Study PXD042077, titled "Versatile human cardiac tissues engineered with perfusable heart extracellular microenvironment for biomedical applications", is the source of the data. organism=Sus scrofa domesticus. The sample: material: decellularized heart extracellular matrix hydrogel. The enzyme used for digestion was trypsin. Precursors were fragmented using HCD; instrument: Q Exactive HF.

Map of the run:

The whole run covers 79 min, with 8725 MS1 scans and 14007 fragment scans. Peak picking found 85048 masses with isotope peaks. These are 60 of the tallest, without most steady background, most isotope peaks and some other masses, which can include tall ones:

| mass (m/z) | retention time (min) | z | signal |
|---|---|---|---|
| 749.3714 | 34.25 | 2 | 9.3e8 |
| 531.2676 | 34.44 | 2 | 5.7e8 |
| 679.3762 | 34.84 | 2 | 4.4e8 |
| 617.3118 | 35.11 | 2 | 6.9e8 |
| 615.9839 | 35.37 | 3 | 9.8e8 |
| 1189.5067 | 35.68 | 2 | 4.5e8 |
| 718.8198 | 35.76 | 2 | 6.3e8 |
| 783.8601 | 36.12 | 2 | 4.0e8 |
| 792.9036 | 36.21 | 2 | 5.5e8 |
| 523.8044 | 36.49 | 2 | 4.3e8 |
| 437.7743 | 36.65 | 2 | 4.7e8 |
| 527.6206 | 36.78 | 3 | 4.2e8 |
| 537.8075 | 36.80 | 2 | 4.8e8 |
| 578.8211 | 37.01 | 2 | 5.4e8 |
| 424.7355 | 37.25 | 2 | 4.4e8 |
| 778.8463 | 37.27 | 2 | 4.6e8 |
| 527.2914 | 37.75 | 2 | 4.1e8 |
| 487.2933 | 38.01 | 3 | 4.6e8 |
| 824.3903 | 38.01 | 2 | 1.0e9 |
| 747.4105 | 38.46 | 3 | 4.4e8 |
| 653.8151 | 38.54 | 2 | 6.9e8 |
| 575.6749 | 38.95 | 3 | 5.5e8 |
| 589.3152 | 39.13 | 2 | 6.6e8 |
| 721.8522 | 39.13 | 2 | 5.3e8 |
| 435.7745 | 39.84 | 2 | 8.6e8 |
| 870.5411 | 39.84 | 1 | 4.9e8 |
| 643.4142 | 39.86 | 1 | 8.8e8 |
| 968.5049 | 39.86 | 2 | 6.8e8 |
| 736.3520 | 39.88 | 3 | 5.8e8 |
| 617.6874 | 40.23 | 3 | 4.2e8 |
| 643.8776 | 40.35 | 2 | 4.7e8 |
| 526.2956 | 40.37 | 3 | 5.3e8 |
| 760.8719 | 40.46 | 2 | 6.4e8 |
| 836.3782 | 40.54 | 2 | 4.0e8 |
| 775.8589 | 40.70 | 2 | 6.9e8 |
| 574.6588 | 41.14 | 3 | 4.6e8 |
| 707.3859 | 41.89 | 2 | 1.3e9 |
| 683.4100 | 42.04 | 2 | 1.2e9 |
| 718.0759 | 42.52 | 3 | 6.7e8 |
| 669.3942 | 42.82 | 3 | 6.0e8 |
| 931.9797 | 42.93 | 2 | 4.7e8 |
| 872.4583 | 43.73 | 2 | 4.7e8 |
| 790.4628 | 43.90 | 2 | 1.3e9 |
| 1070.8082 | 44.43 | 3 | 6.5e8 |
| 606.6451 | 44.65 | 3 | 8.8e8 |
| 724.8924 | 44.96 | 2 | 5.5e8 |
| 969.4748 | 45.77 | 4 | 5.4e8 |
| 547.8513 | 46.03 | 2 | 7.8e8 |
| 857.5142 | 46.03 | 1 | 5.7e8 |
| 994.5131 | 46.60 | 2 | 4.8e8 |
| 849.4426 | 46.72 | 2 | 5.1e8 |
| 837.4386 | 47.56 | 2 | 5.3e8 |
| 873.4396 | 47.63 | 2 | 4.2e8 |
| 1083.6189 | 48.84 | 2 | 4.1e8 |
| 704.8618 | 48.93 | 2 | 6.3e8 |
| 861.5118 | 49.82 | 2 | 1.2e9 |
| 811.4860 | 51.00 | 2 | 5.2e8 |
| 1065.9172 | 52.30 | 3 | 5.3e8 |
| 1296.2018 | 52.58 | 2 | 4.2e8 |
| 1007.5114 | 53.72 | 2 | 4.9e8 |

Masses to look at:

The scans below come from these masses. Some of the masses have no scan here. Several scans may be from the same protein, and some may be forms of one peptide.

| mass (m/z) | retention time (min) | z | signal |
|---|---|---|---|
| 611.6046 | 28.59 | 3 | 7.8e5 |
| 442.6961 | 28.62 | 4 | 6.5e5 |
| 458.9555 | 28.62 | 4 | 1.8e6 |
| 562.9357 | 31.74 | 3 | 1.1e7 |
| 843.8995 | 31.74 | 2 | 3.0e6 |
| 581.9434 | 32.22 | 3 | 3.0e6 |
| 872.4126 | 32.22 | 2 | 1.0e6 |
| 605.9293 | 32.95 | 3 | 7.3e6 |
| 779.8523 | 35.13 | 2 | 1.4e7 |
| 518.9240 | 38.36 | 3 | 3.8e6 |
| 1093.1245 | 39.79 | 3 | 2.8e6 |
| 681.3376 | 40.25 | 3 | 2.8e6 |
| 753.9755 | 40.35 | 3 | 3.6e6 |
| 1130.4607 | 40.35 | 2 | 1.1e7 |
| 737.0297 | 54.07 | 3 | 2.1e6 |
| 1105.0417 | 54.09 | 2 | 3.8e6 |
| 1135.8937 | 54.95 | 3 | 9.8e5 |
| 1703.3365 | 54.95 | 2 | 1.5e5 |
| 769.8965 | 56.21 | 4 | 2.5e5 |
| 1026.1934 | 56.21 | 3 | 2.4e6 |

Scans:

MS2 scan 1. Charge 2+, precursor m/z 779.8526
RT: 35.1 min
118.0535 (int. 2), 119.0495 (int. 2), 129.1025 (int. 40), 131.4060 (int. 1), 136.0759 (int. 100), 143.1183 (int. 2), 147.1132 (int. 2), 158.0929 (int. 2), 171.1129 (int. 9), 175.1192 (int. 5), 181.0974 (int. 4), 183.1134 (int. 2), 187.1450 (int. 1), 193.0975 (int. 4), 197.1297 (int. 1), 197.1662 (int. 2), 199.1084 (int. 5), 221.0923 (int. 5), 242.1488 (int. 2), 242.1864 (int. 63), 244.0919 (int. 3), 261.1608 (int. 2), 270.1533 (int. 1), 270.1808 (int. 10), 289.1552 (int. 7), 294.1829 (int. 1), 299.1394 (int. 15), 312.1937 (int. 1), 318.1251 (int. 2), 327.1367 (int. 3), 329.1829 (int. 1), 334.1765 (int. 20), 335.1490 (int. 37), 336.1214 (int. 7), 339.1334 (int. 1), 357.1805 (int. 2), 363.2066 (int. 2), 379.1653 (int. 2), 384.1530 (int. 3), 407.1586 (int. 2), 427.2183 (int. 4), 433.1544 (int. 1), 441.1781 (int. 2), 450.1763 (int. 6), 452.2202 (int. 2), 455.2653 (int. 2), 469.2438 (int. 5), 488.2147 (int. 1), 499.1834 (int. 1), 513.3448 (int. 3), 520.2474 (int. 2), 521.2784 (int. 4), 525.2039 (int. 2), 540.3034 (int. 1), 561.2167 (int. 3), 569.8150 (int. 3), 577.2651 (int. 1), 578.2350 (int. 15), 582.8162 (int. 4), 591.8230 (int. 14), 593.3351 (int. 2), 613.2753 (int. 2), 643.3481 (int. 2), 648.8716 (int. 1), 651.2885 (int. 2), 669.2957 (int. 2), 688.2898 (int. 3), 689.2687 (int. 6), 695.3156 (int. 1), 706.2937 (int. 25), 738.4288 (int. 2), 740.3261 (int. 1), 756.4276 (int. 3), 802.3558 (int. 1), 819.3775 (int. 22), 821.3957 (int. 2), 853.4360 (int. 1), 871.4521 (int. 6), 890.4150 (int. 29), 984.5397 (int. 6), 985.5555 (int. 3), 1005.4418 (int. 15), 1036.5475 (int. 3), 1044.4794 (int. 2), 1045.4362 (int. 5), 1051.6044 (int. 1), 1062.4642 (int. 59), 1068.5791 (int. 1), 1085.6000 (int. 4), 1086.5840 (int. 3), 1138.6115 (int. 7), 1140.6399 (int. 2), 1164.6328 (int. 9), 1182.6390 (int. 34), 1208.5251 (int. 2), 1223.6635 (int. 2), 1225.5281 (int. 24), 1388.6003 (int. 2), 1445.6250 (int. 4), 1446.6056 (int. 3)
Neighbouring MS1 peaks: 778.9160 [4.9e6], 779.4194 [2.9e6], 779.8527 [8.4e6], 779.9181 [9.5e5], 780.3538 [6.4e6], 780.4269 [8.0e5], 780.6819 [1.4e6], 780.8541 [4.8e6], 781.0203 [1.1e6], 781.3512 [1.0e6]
Match: LGYYGDALQQDC(cam)R - very strong
Labelled peaks:
* 136.0759 = imm(Y)
* 143.1183 = a2
* 158.0929 = y1-NH3
* 171.1129 = b2
* 175.1192 = y1
* 193.0975 = int GY-CO
* 221.0923 = int GY
* 242.1488 = int LQ
* 244.0919 = int QD
* 299.1394 = int YY-CO
* 318.1251 = y2-NH3
* 327.1367 = int YY
* 334.1765 = b3
* 335.1490 = y2
* 336.1214 = int YGD
* 384.1530 = int GYY
* 407.1586 = int YGDA
* 433.1544 = y3-NH3
* 441.1781 = int GYYG
* 450.1763 = y3
* 499.1834 = int YYGD
* 578.2350 = y4
* 688.2898 = y5-H2O
* 689.2687 = y5-NH3
* 706.2937 = y5
* 740.3261 = b7
* 802.3558 = y6-NH3
* 819.3775 = y6
* 890.4150 = y7
* 1005.4418 = y8
* 1045.4362 = y9-NH3
* 1062.4642 = y9
* 1225.5281 = y10
* 1388.6003 = y11
* 1445.6250 = y12

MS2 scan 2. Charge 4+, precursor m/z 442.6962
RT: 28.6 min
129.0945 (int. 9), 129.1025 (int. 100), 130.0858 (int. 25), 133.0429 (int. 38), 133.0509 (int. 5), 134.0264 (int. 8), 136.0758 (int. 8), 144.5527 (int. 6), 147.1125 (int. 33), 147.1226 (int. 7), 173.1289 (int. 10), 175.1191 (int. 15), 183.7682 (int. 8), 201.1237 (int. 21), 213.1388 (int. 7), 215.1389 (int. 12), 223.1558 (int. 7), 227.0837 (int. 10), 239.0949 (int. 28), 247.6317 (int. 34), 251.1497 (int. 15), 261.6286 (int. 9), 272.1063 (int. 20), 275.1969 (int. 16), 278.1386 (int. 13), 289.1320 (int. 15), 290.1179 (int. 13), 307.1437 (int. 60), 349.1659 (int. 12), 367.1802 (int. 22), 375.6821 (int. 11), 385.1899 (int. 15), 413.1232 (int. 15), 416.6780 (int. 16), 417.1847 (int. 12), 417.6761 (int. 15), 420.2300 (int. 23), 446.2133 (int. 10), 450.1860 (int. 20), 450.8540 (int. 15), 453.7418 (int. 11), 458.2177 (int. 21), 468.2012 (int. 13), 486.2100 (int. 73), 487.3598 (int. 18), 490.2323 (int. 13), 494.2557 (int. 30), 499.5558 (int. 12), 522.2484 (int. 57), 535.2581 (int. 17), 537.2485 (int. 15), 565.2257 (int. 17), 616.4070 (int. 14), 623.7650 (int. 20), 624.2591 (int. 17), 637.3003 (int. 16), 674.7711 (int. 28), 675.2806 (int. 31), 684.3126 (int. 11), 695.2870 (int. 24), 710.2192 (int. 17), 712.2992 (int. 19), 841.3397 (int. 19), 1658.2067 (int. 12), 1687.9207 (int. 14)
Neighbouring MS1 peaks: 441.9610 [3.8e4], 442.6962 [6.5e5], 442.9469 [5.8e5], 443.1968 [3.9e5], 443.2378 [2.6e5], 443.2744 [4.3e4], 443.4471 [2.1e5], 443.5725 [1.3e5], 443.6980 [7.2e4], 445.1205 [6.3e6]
Match: C(pyrocam)KLHVEGEHC(cam)DIC(cam)K - moderate
Labelled peaks:
* 129.1025 = y1-H2O
* 130.0858 = y1-NH3
* 133.0429 = imm(C(cam))
* 147.1125 = y1
* 261.6286 = b4++
* 272.1063 = b2
* 289.1320 = y2-H2O
* 290.1179 = y2-NH3
* 307.1437 = y2
* 367.1802 = b3-H2O
* 375.6821 = b6++
* 385.1899 = b3
* 413.1232 = int HC(cam)D
* 416.6780 = y6++
* 420.2300 = y3
* 450.1860 = b11+++
* 494.2557 = a4
* 499.5558 = y12+++
* 522.2484 = b4
* 535.2581 = y4
* 537.2485 = b9++
* 565.2257 = y9-H2O++
* 623.7650 = y10++
* 674.7711 = b11++
* 695.2870 = y5

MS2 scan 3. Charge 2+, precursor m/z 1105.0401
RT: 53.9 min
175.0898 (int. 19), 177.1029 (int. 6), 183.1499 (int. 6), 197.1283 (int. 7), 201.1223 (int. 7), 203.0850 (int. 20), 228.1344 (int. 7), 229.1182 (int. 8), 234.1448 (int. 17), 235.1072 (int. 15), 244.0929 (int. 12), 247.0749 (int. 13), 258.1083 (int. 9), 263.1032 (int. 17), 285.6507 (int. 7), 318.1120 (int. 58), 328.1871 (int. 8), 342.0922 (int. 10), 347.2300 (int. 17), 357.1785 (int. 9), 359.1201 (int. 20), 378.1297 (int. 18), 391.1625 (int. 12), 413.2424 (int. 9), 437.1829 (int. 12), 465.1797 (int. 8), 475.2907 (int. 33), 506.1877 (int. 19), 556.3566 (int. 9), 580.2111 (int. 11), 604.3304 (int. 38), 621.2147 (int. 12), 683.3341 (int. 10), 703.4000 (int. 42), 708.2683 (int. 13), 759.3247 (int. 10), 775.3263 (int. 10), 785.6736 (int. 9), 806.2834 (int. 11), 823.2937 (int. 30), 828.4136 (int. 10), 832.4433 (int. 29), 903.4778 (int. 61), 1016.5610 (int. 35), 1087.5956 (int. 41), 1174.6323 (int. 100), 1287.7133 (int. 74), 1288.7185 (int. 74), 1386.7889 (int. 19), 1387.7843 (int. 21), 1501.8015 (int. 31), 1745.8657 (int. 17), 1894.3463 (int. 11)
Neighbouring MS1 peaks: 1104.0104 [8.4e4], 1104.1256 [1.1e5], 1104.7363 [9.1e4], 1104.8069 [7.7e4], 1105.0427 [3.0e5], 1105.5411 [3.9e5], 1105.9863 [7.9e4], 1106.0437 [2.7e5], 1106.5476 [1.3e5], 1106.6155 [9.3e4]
Match: AMDFDQDVLSALAEVEQLSK - very strong
Labelled peaks:
* 175.0898 = a2
* 201.1223 = int LS
* 203.0850 = b2
* 229.1182 = int EV
* 234.1448 = y2
* 235.1072 = int DF-CO
* 244.0929 = int DQ
* 247.0749 = int MD
* 258.1083 = int EQ
* 263.1032 = int DF
* 318.1120 = b3
* 328.1871 = int DVL
* 347.2300 = y3
* 357.1785 = int VEQ
* 359.1201 = int DQD
* 378.1297 = int DFD
* 391.1625 = int FDQ
* 413.2424 = int LAEV
* 437.1829 = a4
* 465.1797 = b4
* 475.2907 = y4
* 506.1877 = int DFDQ
* 580.2111 = b5
* 604.3304 = y5
* 703.4000 = y6
* 708.2683 = b6
* 823.2937 = b7
* 832.4433 = y7
* 903.4778 = y8
* 1016.5610 = y9
* 1087.5956 = y10
* 1174.6323 = y11
* 1287.7133 = y12
* 1288.7185 = y12 iso1
* 1386.7889 = y13
* 1387.7843 = y13 iso1
* 1501.8015 = y14

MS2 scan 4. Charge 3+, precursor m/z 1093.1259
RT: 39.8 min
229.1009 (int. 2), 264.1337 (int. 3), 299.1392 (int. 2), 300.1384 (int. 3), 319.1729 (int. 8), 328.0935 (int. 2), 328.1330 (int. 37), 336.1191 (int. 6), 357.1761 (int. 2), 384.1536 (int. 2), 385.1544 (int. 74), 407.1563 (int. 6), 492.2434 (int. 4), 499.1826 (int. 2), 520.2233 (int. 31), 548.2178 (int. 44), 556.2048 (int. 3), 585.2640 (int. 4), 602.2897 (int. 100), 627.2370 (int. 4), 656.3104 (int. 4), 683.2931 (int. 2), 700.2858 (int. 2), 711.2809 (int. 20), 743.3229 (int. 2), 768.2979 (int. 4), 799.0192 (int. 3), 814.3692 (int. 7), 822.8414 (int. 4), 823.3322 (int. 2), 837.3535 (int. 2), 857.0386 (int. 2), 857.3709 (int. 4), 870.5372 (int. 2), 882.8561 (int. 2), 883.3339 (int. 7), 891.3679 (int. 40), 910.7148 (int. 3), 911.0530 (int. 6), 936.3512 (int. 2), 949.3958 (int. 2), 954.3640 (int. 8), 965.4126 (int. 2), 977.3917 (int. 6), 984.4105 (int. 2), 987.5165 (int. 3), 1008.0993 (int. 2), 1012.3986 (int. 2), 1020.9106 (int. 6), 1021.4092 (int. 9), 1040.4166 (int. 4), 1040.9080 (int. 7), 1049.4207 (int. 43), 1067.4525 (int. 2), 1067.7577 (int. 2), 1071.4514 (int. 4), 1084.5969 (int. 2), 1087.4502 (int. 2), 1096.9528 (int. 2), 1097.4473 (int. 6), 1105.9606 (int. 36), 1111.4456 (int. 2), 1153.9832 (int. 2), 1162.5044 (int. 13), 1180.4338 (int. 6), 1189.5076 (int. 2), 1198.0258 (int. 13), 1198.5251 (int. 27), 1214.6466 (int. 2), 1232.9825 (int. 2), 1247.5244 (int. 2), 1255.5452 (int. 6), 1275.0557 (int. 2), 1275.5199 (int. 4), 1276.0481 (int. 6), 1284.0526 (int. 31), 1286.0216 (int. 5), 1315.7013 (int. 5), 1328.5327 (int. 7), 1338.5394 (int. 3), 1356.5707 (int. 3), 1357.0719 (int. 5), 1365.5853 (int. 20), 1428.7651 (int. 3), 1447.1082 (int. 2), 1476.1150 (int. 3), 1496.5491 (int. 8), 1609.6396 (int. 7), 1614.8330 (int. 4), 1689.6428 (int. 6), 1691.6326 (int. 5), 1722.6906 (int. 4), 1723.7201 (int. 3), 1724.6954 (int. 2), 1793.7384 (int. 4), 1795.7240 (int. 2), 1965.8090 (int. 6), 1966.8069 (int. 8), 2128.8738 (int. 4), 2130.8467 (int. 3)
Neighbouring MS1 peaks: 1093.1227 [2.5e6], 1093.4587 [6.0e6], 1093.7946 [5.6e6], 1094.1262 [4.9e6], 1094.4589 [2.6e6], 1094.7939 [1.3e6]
Match: C(pyrocam)LAGYYGDAIIGSGDHC(cam)RPC(cam)PC(cam)PDGPESGR - moderate
Labelled peaks:
* 229.1009 = a2
* 264.1337 = y5-H2O++
* 300.1384 = a3
* 319.1729 = y3
* 328.1330 = b3
* 336.1191 = int YGD
* 357.1761 = int GDAI
* 384.1536 = int GYY
* 385.1544 = b4
* 407.1563 = int YGDA
* 499.1826 = int YYGD
* 520.2233 = a5
* 548.2178 = b5
* 585.2640 = y6-NH3
* 602.2897 = y6
* 700.2858 = y7-NH3
* 711.2809 = b6
* 768.2979 = b7
* 814.3692 = y8
* 822.8414 = y14++
* 882.8561 = y15-NH3++
* 883.3339 = b8
* 891.3679 = y15++
* 936.3512 = b9-H2O
* 954.3640 = b9
* 977.3917 = y17++
* 1012.3986 = y18-NH3++
* 1020.9106 = y18++
* 1021.4092 = y18++ iso1
* 1040.4166 = y19-H2O++
* 1040.9080 = y19-NH3++
* 1049.4207 = y19++
* 1067.4525 = b10
* 1071.4514 = y10
* 1087.4502 = precursor-NH3+++
* 1096.9528 = y20-H2O++
* 1097.4473 = y20-NH3++
* 1105.9606 = y20++
* 1153.9832 = y21-NH3++
* 1162.5044 = y21++
* 1189.5076 = y22-NH3++
* 1198.0258 = y22++
* 1198.5251 = y22++ iso1
* 1255.5452 = y23++
* 1275.5199 = y24-NH3++
* 1284.0526 = y24++
* 1328.5327 = y12
* 1338.5394 = b24++
* 1356.5707 = y25-H2O++
* 1357.0719 = y25-NH3++
* 1365.5853 = y25++
* 1447.1082 = y26++
* 1793.7384 = b17

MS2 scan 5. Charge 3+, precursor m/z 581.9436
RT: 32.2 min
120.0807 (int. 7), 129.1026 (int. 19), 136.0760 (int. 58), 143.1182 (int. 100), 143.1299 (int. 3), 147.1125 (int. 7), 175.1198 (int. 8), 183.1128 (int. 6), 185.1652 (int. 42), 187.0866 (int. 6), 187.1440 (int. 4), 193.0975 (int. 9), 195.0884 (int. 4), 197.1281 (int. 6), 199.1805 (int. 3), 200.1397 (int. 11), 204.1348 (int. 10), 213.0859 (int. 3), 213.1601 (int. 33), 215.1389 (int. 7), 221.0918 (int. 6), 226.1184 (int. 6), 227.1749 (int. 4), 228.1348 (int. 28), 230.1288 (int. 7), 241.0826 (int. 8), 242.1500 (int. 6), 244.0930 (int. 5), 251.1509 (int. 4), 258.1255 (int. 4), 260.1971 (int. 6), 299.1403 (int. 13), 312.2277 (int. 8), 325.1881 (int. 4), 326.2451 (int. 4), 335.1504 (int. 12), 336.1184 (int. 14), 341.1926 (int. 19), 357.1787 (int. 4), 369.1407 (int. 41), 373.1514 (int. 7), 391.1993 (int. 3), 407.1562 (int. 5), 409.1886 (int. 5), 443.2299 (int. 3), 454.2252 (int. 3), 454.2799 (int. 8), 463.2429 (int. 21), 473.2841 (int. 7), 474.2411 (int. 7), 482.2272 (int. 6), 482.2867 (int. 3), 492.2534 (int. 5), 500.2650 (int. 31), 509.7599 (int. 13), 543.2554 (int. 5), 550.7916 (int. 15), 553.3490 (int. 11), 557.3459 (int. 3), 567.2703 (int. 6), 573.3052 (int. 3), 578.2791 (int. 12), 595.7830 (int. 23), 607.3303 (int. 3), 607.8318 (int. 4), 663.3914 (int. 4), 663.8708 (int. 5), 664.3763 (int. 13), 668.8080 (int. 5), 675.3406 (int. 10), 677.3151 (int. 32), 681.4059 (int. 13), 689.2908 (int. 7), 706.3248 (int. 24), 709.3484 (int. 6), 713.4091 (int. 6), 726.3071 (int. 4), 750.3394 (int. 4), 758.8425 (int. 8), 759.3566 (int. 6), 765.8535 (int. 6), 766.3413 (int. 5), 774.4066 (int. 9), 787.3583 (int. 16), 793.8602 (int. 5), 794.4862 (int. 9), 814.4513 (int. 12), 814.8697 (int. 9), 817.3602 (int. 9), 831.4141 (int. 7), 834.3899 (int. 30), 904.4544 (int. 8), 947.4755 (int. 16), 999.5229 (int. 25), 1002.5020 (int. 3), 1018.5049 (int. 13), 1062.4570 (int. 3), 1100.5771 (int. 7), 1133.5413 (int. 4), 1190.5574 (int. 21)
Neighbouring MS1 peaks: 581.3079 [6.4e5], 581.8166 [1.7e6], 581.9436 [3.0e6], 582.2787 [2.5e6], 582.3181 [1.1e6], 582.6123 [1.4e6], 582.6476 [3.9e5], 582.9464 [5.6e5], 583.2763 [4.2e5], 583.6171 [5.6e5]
Match: (cam)-LGYYGDALQQDC(cam)RK - strong
Labelled peaks:
* 129.1026 = y1-H2O
* 136.0760 = imm(Y)
* 143.1182 = a1
* 147.1125 = y1
* 193.0975 = int GY-CO
* 200.1397 = a2
* 221.0918 = int GY
* 228.1348 = b2
* 242.1500 = int LQ
* 244.0930 = int QD
* 336.1184 = int YGD
* 357.1787 = int GDAL
* 391.1993 = b3
* 407.1562 = int YGDA
* 409.1886 = y6-NH3++
* 463.2429 = y3
* 474.2411 = y7++
* 509.7599 = y8++
* 567.2703 = y9++
* 578.2791 = y4
* 595.7830 = y10++
* 668.8080 = y11-NH3++
* 677.3151 = y11++
* 689.2908 = y5-NH3
* 706.3248 = y5
* 726.3071 = b6
* 750.3394 = y12-NH3++
* 758.8425 = y12++
* 787.3583 = y13++
* 817.3602 = y6-NH3
* 834.3899 = y6
* 947.4755 = y7
* 1018.5049 = y8
* 1133.5413 = y9
* 1190.5574 = y10

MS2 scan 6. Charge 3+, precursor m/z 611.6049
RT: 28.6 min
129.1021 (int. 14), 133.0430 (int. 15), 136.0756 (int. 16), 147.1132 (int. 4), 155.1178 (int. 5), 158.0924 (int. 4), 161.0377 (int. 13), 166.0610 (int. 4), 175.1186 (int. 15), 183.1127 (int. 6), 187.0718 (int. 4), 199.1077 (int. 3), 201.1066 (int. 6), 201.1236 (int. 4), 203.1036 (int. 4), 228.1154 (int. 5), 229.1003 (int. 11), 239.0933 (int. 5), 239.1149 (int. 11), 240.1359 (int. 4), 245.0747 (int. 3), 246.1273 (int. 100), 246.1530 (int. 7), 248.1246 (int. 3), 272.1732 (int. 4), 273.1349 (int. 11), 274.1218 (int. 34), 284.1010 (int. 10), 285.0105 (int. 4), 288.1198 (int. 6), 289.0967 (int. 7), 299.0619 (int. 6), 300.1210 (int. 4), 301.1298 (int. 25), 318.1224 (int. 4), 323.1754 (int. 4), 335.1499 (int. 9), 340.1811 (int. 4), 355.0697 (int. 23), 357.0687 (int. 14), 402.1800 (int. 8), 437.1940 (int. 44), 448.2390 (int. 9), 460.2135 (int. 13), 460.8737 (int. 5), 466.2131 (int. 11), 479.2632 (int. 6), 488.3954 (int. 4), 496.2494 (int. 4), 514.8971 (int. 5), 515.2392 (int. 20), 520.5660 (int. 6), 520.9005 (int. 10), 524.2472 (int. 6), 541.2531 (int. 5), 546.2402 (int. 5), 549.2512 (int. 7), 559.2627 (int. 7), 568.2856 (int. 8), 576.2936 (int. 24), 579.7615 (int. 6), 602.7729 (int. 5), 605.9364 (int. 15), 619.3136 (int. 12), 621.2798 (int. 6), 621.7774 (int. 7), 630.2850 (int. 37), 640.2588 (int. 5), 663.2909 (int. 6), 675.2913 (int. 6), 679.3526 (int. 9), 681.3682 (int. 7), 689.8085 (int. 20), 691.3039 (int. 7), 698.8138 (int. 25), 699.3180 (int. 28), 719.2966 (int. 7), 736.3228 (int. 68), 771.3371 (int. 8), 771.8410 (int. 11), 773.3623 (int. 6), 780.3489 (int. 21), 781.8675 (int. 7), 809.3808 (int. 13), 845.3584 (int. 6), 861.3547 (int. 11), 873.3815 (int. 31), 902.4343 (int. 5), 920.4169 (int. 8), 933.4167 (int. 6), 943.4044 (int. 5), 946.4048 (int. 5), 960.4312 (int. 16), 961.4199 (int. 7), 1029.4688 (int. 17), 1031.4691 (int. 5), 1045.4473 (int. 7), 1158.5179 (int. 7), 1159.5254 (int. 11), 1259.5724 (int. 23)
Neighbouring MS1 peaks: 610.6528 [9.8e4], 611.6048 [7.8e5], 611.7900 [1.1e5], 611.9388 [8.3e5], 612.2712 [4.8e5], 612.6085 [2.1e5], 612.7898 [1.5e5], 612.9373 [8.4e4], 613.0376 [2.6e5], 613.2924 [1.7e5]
Match: C(cam)LYHTEGVHC(cam)QLC(cam)R - very strong
Labelled peaks:
* 133.0430 = a1
* 136.0756 = imm(Y)
* 158.0924 = y1-NH3
* 175.1186 = y1
* 187.0718 = int EG
* 239.1149 = int HT
* 246.1273 = a2
* 273.1349 = int YH-CO
* 274.1218 = b2
* 288.1198 = int TEG
* 289.0967 = int C(cam)Q
* 301.1298 = int YH
* 318.1224 = y2-NH3
* 335.1499 = y2
* 402.1800 = int YHT
* 448.2390 = y3
* 466.2131 = y11+++
* 515.2392 = y8++
* 520.5660 = y12+++
* 520.9005 = y12+++ iso1
* 549.2512 = b9++
* 559.2627 = y4-NH3
* 576.2936 = y4
* 579.7615 = y9++
* 605.9364 = precursor-NH3+++
* 621.2798 = y10-H2O++
* 621.7774 = y10-NH3++
* 630.2850 = y10++
* 675.2913 = b5
* 689.8085 = y11-H2O++
* 698.8138 = y11++
* 699.3180 = y11++ iso1
* 719.2966 = y5-NH3
* 736.3228 = y5
* 771.3371 = y12-H2O++
* 771.8410 = y12-NH3++
* 780.3489 = y12++
* 861.3547 = b7
* 873.3815 = y6
* 960.4312 = b8
* 1029.4688 = y8
* 1158.5179 = y9
* 1259.5724 = y10

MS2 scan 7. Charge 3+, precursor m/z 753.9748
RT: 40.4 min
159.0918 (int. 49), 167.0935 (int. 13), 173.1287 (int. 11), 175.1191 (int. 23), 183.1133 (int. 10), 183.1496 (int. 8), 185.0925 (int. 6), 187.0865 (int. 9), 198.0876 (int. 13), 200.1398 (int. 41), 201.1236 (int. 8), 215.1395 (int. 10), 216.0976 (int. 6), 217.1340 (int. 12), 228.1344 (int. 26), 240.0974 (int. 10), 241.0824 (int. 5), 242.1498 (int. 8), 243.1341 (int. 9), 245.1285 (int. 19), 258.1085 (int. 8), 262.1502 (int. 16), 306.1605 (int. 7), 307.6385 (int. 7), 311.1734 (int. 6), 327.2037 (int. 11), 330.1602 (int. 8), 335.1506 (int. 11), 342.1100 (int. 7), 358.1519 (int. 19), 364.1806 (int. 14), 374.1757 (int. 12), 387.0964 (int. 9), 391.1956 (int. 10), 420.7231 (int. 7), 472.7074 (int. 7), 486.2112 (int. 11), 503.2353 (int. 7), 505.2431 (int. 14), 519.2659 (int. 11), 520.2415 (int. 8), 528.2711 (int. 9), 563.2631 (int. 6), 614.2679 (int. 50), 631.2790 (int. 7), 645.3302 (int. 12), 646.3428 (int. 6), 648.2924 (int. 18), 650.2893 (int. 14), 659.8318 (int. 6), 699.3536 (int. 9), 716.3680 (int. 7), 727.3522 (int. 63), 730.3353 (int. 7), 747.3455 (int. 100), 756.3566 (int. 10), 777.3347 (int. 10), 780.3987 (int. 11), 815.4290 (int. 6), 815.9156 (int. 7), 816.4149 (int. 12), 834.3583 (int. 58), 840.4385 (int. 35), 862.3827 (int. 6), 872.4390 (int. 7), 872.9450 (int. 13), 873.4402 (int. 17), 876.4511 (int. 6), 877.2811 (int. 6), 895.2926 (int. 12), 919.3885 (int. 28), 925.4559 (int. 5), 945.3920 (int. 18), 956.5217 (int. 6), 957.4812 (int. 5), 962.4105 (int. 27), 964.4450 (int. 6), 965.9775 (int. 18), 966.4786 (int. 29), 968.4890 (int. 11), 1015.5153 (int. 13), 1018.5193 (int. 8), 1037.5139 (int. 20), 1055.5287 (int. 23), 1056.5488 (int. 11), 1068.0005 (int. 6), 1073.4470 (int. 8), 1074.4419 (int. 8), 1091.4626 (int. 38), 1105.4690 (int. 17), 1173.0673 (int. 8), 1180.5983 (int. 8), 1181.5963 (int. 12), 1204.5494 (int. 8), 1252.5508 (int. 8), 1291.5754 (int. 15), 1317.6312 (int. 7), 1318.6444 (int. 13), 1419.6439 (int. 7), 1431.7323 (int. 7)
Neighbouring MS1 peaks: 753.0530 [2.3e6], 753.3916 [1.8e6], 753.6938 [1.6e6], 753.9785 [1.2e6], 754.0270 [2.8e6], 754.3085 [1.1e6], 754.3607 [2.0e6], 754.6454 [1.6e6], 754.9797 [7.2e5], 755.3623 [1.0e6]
Match: TC(cam)SEC(cam)QELFWGDPSVEC(cam)R - very strong
Labelled peaks:
* 159.0918 = imm(W)
* 175.1191 = y1
* 335.1506 = y2
* 374.1757 = y6++
* 563.2631 = y4
* 650.2893 = y5
* 747.3455 = y6
* 862.3827 = y7
* 877.2811 = b7-H2O
* 895.2926 = b7
* 919.3885 = y8
* 1105.4690 = y9
* 1252.5508 = y10

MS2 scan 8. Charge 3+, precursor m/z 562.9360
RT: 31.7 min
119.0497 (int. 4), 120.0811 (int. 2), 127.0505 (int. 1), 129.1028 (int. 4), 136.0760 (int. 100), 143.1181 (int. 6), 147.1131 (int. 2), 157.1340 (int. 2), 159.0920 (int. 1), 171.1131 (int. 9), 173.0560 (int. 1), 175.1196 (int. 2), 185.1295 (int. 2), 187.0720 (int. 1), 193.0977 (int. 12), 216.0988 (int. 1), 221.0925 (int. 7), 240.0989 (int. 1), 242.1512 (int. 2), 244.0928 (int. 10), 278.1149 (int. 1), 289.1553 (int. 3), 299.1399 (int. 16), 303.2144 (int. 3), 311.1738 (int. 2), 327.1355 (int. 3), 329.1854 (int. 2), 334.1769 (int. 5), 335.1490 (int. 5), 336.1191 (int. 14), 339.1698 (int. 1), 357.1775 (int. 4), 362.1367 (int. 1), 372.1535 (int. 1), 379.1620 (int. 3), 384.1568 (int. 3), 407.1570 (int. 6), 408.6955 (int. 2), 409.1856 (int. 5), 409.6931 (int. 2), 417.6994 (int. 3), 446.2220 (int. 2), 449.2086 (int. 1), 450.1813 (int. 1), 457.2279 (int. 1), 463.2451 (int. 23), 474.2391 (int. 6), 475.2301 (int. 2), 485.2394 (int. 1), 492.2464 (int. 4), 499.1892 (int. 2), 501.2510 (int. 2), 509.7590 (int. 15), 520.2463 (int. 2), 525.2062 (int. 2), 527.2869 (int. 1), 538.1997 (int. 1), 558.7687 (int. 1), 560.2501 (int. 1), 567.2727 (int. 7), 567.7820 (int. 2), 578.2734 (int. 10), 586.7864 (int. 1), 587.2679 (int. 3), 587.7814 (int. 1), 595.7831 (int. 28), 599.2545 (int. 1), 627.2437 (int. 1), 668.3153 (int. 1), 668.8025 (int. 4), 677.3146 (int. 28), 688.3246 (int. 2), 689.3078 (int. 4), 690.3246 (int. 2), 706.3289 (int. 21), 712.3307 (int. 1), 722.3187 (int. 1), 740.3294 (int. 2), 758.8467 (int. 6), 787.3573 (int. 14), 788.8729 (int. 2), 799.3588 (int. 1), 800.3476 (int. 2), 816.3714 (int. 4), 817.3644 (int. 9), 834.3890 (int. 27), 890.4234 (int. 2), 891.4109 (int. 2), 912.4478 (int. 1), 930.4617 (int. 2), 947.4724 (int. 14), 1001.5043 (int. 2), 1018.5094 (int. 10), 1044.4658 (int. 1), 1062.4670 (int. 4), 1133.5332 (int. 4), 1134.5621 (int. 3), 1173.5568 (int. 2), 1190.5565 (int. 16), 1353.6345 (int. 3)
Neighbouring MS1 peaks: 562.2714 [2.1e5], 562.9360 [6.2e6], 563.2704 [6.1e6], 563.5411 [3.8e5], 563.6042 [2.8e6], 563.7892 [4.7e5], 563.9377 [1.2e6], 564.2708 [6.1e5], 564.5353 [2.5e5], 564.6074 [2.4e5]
Compared with scan 5, this peptide measures about 57.02 Da lighter. Recurring here: scan 5's y8++, y9, y9++, y10, y10++, y11++, y12++ and y13++. Moved by the same mass: scan 5's b2 to 171.1131, b3 to 334.1769.
Match: LGYYGDALQQDC(cam)RK - very strong
Labelled peaks:
* 129.1028 = y1-H2O
* 136.0760 = imm(Y)
* 143.1181 = a2
* 147.1131 = y1
* 157.1340 = int AL-CO
* 171.1131 = b2
* 173.0560 = int GD
* 185.1295 = int AL
* 187.0720 = int DA
* 193.0977 = int GY-CO
* 216.0988 = int QD-CO
* 221.0925 = int GY
* 242.1512 = int LQ
* 244.0928 = int QD
* 299.1399 = int YY-CO
* 303.2144 = y2
* 327.1355 = int YY
* 334.1769 = b3
* 336.1191 = int YGD
* 357.1775 = int GDAL
* 372.1535 = int QQD
* 384.1568 = int GYY
* 407.1570 = int YGDA
* 408.6955 = y6-H2O++
* 409.1856 = y6-NH3++
* 417.6994 = y6++
* 446.2220 = y3-NH3
* 463.2451 = y3
* 474.2391 = y7++
* 485.2394 = int LQQD
* 501.2510 = y8-NH3++
* 509.7590 = y8++
* 567.2727 = y9++
* 578.2734 = y4
* 587.2679 = y10-NH3++
* 595.7831 = y10++
* 668.3153 = y11-H2O++
* 668.8025 = y11-NH3++
* 677.3146 = y11++
* 688.3246 = y5-H2O
* 689.3078 = y5-NH3
* 706.3289 = y5
* 712.3307 = a7
* 722.3187 = b7-H2O
* 740.3294 = b7
* 758.8467 = y12++
* 787.3573 = y13++
* 816.3714 = y6-H2O
* 817.3644 = y6-NH3
* 834.3890 = y6
* 947.4724 = y7
* 1018.5094 = y8
* 1133.5332 = y9
* 1190.5565 = y10
* 1353.6345 = y11

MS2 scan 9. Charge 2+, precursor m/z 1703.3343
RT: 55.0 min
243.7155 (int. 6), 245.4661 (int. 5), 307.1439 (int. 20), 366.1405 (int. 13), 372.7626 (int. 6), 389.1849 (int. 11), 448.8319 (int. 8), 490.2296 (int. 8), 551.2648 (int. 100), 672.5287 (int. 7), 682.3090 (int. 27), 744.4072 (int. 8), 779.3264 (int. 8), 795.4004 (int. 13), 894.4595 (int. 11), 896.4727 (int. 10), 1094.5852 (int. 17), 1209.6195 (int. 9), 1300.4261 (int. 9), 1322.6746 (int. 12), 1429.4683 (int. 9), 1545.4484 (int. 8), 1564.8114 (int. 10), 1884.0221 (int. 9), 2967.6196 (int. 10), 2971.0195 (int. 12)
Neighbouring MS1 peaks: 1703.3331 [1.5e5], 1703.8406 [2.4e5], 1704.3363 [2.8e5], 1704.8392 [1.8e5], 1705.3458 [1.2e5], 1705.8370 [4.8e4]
Match: LELPQYTSSDSSVDSPYTLIDSLVLMPFC(cam)K - strong
Labelled peaks:
* 307.1439 = y2
* 389.1849 = int PQY
* 490.2296 = int PQYT
* 551.2648 = y4
* 682.3090 = y5
* 744.4072 = b6
* 795.4004 = y6
* 894.4595 = y7
* 1094.5852 = y9
* 1209.6195 = y10
* 1322.6746 = y11

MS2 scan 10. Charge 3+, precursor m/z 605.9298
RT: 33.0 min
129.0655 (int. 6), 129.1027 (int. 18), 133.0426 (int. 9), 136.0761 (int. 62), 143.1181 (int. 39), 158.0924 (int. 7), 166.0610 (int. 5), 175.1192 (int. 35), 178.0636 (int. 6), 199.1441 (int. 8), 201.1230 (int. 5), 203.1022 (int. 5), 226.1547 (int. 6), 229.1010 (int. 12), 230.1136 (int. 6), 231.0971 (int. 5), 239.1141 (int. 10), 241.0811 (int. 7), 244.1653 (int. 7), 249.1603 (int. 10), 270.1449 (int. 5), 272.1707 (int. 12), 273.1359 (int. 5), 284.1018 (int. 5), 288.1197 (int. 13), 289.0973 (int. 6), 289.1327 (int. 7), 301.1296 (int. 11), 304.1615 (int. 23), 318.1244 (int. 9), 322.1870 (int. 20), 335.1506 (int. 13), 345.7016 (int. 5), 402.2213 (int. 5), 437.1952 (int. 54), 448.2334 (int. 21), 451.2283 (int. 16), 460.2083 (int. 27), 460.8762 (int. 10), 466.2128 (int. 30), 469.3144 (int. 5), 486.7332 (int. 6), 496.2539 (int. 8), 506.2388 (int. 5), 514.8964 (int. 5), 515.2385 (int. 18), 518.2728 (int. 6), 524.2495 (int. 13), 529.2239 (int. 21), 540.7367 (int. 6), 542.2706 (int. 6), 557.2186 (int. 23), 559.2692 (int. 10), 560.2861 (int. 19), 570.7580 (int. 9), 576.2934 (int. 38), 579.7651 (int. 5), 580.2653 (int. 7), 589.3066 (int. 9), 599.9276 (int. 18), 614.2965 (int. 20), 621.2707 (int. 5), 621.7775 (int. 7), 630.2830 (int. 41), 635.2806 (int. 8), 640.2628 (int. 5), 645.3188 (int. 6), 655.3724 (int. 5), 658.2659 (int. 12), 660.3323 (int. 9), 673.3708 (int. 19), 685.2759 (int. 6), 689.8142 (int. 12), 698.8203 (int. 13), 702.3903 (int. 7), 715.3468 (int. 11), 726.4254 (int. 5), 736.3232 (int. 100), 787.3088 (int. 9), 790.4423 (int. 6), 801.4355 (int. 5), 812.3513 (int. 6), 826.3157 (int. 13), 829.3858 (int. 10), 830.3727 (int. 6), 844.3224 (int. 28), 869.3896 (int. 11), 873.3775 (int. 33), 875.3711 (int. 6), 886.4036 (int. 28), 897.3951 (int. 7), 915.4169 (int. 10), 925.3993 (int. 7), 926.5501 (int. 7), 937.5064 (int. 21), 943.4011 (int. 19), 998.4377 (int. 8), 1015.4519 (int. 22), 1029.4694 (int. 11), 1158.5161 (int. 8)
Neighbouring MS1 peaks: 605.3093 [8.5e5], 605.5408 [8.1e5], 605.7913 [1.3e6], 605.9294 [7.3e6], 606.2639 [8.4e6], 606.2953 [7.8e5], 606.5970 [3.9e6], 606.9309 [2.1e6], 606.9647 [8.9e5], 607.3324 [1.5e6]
Against scan 6, the neutral mass is about 17.03 Da lighter. The peaks in common include scan 6's y6, y8, y8++, y9, y9++, y10++, y11++ and y11+++. Moved by the same mass, divided by the ion's charge: scan 6's b5 to 658.2659, b7 to 844.3224, b8 to 943.4011, b9++ to 540.7367.
Match: C(pyrocam)LYHTEGVHC(cam)QLC(cam)R - moderate
Labelled peaks:
* 133.0426 = imm(C(cam))
* 136.0761 = imm(Y)
* 158.0924 = y1-NH3
* 175.1192 = y1
* 203.1022 = int TE-CO
* 229.1010 = a2
* 231.0971 = int TE
* 239.1141 = int HT
* 273.1359 = int YH-CO
* 288.1197 = int TEG
* 289.0973 = int C(cam)Q
* 301.1296 = int YH
* 318.1244 = y2-NH3
* 335.1506 = y2
* 437.1952 = y6++
* 448.2334 = y3
* 466.2128 = y11+++
* 486.7332 = y7++
* 515.2385 = y8++
* 529.2239 = a4
* 540.7367 = b9++
* 557.2186 = b4
* 559.2692 = y4-NH3
* 570.7580 = y9-H2O++
* 576.2934 = y4
* 579.7651 = y9++
* 599.9276 = precursor-H2O+++
* 621.7775 = y10-NH3++
* 630.2830 = y10++
* 640.2628 = b5-H2O
* 658.2659 = b5
* 689.8142 = y11-H2O++
* 698.8203 = y11++
* 736.3232 = y5
* 787.3088 = b6
* 826.3157 = b7-H2O
* 844.3224 = b7
* 873.3775 = y6
* 925.3993 = b8-H2O
* 943.4011 = b8
* 1029.4694 = y8
* 1158.5161 = y9

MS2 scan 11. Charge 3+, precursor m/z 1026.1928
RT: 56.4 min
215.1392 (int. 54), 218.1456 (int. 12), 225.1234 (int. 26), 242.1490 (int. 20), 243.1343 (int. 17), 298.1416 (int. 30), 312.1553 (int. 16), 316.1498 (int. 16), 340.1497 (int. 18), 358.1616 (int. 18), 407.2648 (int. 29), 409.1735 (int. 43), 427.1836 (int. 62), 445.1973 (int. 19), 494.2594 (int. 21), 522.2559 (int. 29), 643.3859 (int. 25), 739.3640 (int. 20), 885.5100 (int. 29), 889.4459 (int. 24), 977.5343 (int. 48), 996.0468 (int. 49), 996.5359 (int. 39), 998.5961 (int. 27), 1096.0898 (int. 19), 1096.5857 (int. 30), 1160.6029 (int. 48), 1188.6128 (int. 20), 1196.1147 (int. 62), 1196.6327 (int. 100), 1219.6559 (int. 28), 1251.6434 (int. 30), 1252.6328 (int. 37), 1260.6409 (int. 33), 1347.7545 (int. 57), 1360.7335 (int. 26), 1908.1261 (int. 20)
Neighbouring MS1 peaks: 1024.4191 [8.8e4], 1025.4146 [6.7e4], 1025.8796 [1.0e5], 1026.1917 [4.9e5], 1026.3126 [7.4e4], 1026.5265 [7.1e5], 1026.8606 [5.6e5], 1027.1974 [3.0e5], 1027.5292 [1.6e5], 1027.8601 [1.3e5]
Match: ELDSLQAEAESLENTVKELAEQLEFIK - strong
Labelled peaks:
* 215.1392 = a2
* 225.1234 = b2-H2O
* 242.1490 = int LQ
* 243.1343 = b2
* 298.1416 = int LDS-H2O
* 316.1498 = int LDS
* 340.1497 = b3-H2O
* 358.1616 = b3
* 407.2648 = y3
* 427.1836 = b4-H2O
* 445.1973 = b4
* 739.3640 = b7-H2O
* 977.5343 = y8
* 996.0468 = y17++
* 1096.0898 = y19++
* 1096.5857 = y19++ iso1
* 1160.6029 = y20++
* 1196.1147 = y21++
* 1219.6559 = y10
* 1251.6434 = y22-NH3++
* 1347.7545 = y11

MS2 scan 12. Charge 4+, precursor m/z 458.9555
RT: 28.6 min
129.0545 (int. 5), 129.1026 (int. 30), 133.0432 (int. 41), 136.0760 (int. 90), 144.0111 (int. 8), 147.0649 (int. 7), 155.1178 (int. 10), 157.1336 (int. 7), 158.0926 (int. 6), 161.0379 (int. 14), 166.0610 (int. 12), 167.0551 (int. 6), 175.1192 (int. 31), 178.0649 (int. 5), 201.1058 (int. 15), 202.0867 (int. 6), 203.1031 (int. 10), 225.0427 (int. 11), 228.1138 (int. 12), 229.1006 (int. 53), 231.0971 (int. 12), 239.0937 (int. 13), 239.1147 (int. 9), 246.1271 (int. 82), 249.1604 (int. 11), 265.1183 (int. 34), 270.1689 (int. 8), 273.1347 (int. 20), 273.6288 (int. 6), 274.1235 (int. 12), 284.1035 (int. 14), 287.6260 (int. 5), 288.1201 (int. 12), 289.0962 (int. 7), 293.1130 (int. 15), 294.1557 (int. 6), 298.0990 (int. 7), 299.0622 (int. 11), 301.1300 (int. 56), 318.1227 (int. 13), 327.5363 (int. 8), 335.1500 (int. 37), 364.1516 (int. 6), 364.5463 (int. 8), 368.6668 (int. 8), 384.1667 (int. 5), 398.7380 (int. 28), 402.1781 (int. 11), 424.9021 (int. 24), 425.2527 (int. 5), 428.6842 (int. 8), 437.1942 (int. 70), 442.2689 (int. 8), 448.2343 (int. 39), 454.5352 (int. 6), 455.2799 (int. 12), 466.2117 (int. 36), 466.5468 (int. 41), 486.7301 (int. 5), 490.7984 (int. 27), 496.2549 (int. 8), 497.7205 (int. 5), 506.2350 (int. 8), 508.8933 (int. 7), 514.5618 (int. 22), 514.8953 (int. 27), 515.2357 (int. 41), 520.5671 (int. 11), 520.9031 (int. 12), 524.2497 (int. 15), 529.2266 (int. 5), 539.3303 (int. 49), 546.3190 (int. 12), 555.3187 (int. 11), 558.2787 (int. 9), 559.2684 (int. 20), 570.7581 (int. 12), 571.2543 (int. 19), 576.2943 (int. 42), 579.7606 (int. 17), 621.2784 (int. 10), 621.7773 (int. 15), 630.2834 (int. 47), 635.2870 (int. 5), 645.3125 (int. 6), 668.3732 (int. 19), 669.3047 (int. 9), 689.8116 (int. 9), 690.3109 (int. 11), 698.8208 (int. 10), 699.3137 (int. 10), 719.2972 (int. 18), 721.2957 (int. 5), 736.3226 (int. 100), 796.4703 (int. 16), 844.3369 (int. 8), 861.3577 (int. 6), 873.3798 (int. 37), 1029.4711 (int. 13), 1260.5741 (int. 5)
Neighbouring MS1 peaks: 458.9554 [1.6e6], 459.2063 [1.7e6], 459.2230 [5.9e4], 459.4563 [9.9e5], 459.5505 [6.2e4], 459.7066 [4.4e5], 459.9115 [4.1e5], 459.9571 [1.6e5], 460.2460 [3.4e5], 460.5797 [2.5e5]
Same neutral mass as scan 6, in a different charge state and at about the same time. The peaks in common include scan 6's y6, y8, y8++, y9++, y10++, y11++, y11+++ and y12+++.
Match: C(cam)LYHTEGVHC(cam)QLC(cam)R - very strong
Labelled peaks:
* 133.0432 = a1
* 136.0760 = imm(Y)
* 158.0926 = y1-NH3
* 175.1192 = y1
* 203.1031 = int TE-CO
* 231.0971 = int TE
* 239.1147 = int HT
* 246.1271 = a2
* 273.1347 = int YH-CO
* 274.1235 = b2
* 287.6260 = b4++
* 288.1201 = int TEG
* 289.0962 = int C(cam)Q
* 294.1557 = int GVH
* 298.0990 = int HC(cam)
* 301.1300 = int YH
* 318.1227 = y2-NH3
* 335.1500 = y2
* 368.6668 = y5++
* 384.1667 = int YHT-H2O
* 402.1781 = int YHT
* 428.6842 = y6-NH3++
* 437.1942 = y6++
* 448.2343 = y3
* 466.2117 = y11+++
* 466.5468 = y11+++ iso1
* 486.7301 = y7++
* 515.2357 = y8++
* 520.5671 = y12+++
* 520.9031 = y12+++ iso1
* 558.2787 = y4-H2O
* 559.2684 = y4-NH3
* 570.7581 = y9-H2O++
* 571.2543 = y9-NH3++
* 576.2943 = y4
* 579.7606 = y9++
* 621.2784 = y10-H2O++
* 621.7773 = y10-NH3++
* 630.2834 = y10++
* 689.8116 = y11-H2O++
* 690.3109 = y11-H2O++ iso1
* 698.8208 = y11++
* 719.2972 = y5-NH3
* 736.3226 = y5
* 861.3577 = b7
* 873.3798 = y6
* 1029.4711 = y8

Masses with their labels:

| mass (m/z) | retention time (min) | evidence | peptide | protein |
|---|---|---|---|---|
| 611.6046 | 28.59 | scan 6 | C(cam)LYHTEGVHC(cam)QLC(cam)R | Laminin subunit beta-1 (A0A8D1QYF3) |
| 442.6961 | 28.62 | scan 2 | C(pyrocam)KLHVEGEHC(cam)DIC(cam)K (uncertain) | Laminin subunit beta-1 (A0A8D1QYF3), if the peptide is right |
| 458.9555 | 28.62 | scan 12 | C(cam)LYHTEGVHC(cam)QLC(cam)R | Laminin subunit beta-1 (A0A8D1QYF3) |
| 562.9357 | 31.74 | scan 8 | LGYYGDALQQDC(cam)RK | Laminin subunit beta-1 (A0A8D1QYF3) |
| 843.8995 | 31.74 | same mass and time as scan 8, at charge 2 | LGYYGDALQQDC(cam)RK | Laminin subunit beta-1 (A0A8D1QYF3) |
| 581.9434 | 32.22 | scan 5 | (cam)-LGYYGDALQQDC(cam)RK | Laminin subunit beta-1 (A0A8D1QYF3) |
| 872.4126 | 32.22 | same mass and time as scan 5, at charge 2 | (cam)-LGYYGDALQQDC(cam)RK | Laminin subunit beta-1 (A0A8D1QYF3) |
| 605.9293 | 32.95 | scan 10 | C(pyrocam)LYHTEGVHC(cam)QLC(cam)R (uncertain) | Laminin subunit beta-1 (A0A8D1QYF3), if the peptide is right |
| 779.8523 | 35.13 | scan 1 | LGYYGDALQQDC(cam)R | Laminin subunit beta-1 (A0A8D1QYF3) |
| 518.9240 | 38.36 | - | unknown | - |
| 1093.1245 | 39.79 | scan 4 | C(pyrocam)LAGYYGDAIIGSGDHC(cam)RPC(cam)PC(cam)PDGPESGR (uncertain) | Laminin subunit beta-1 (A0A8D1QYF3), if the peptide is right |
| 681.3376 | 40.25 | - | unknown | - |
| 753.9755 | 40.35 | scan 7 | TC(cam)SEC(cam)QELFWGDPSVEC(cam)R | Laminin subunit beta-1 (A0A8D1QYF3) |
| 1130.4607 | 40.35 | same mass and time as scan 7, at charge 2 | TC(cam)SEC(cam)QELFWGDPSVEC(cam)R | Laminin subunit beta-1 (A0A8D1QYF3) |
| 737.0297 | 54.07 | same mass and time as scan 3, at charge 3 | AMDFDQDVLSALAEVEQLSK | Laminin subunit beta-1 (A0A8D1QYF3) |
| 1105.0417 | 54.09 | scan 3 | AMDFDQDVLSALAEVEQLSK | Laminin subunit beta-1 (A0A8D1QYF3) |
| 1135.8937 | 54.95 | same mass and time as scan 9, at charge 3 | LELPQYTSSDSSVDSPYTLIDSLVLMPFC(cam)K | Laminin subunit beta-1 (A0A8D1QYF3) |
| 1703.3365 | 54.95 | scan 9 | LELPQYTSSDSSVDSPYTLIDSLVLMPFC(cam)K | Laminin subunit beta-1 (A0A8D1QYF3) |
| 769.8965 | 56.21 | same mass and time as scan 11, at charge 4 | ELDSLQAEAESLENTVKELAEQLEFIK | Laminin subunit beta-1 (A0A8D1QYF3) |
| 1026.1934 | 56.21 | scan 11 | ELDSLQAEAESLENTVKELAEQLEFIK | Laminin subunit beta-1 (A0A8D1QYF3) |

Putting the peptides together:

- Scans 1, 3, 5, 6, 7, 8, 9, 11 and 12: 7 peptides of Laminin subunit beta-1 (A0A8D1QYF3). These scans cover residues 776-805, 1094-1121, 1207-1224, 1378-1404 and 1538-1557 of its 1848 residues. Scans 2, 4 and 10 may belong here too.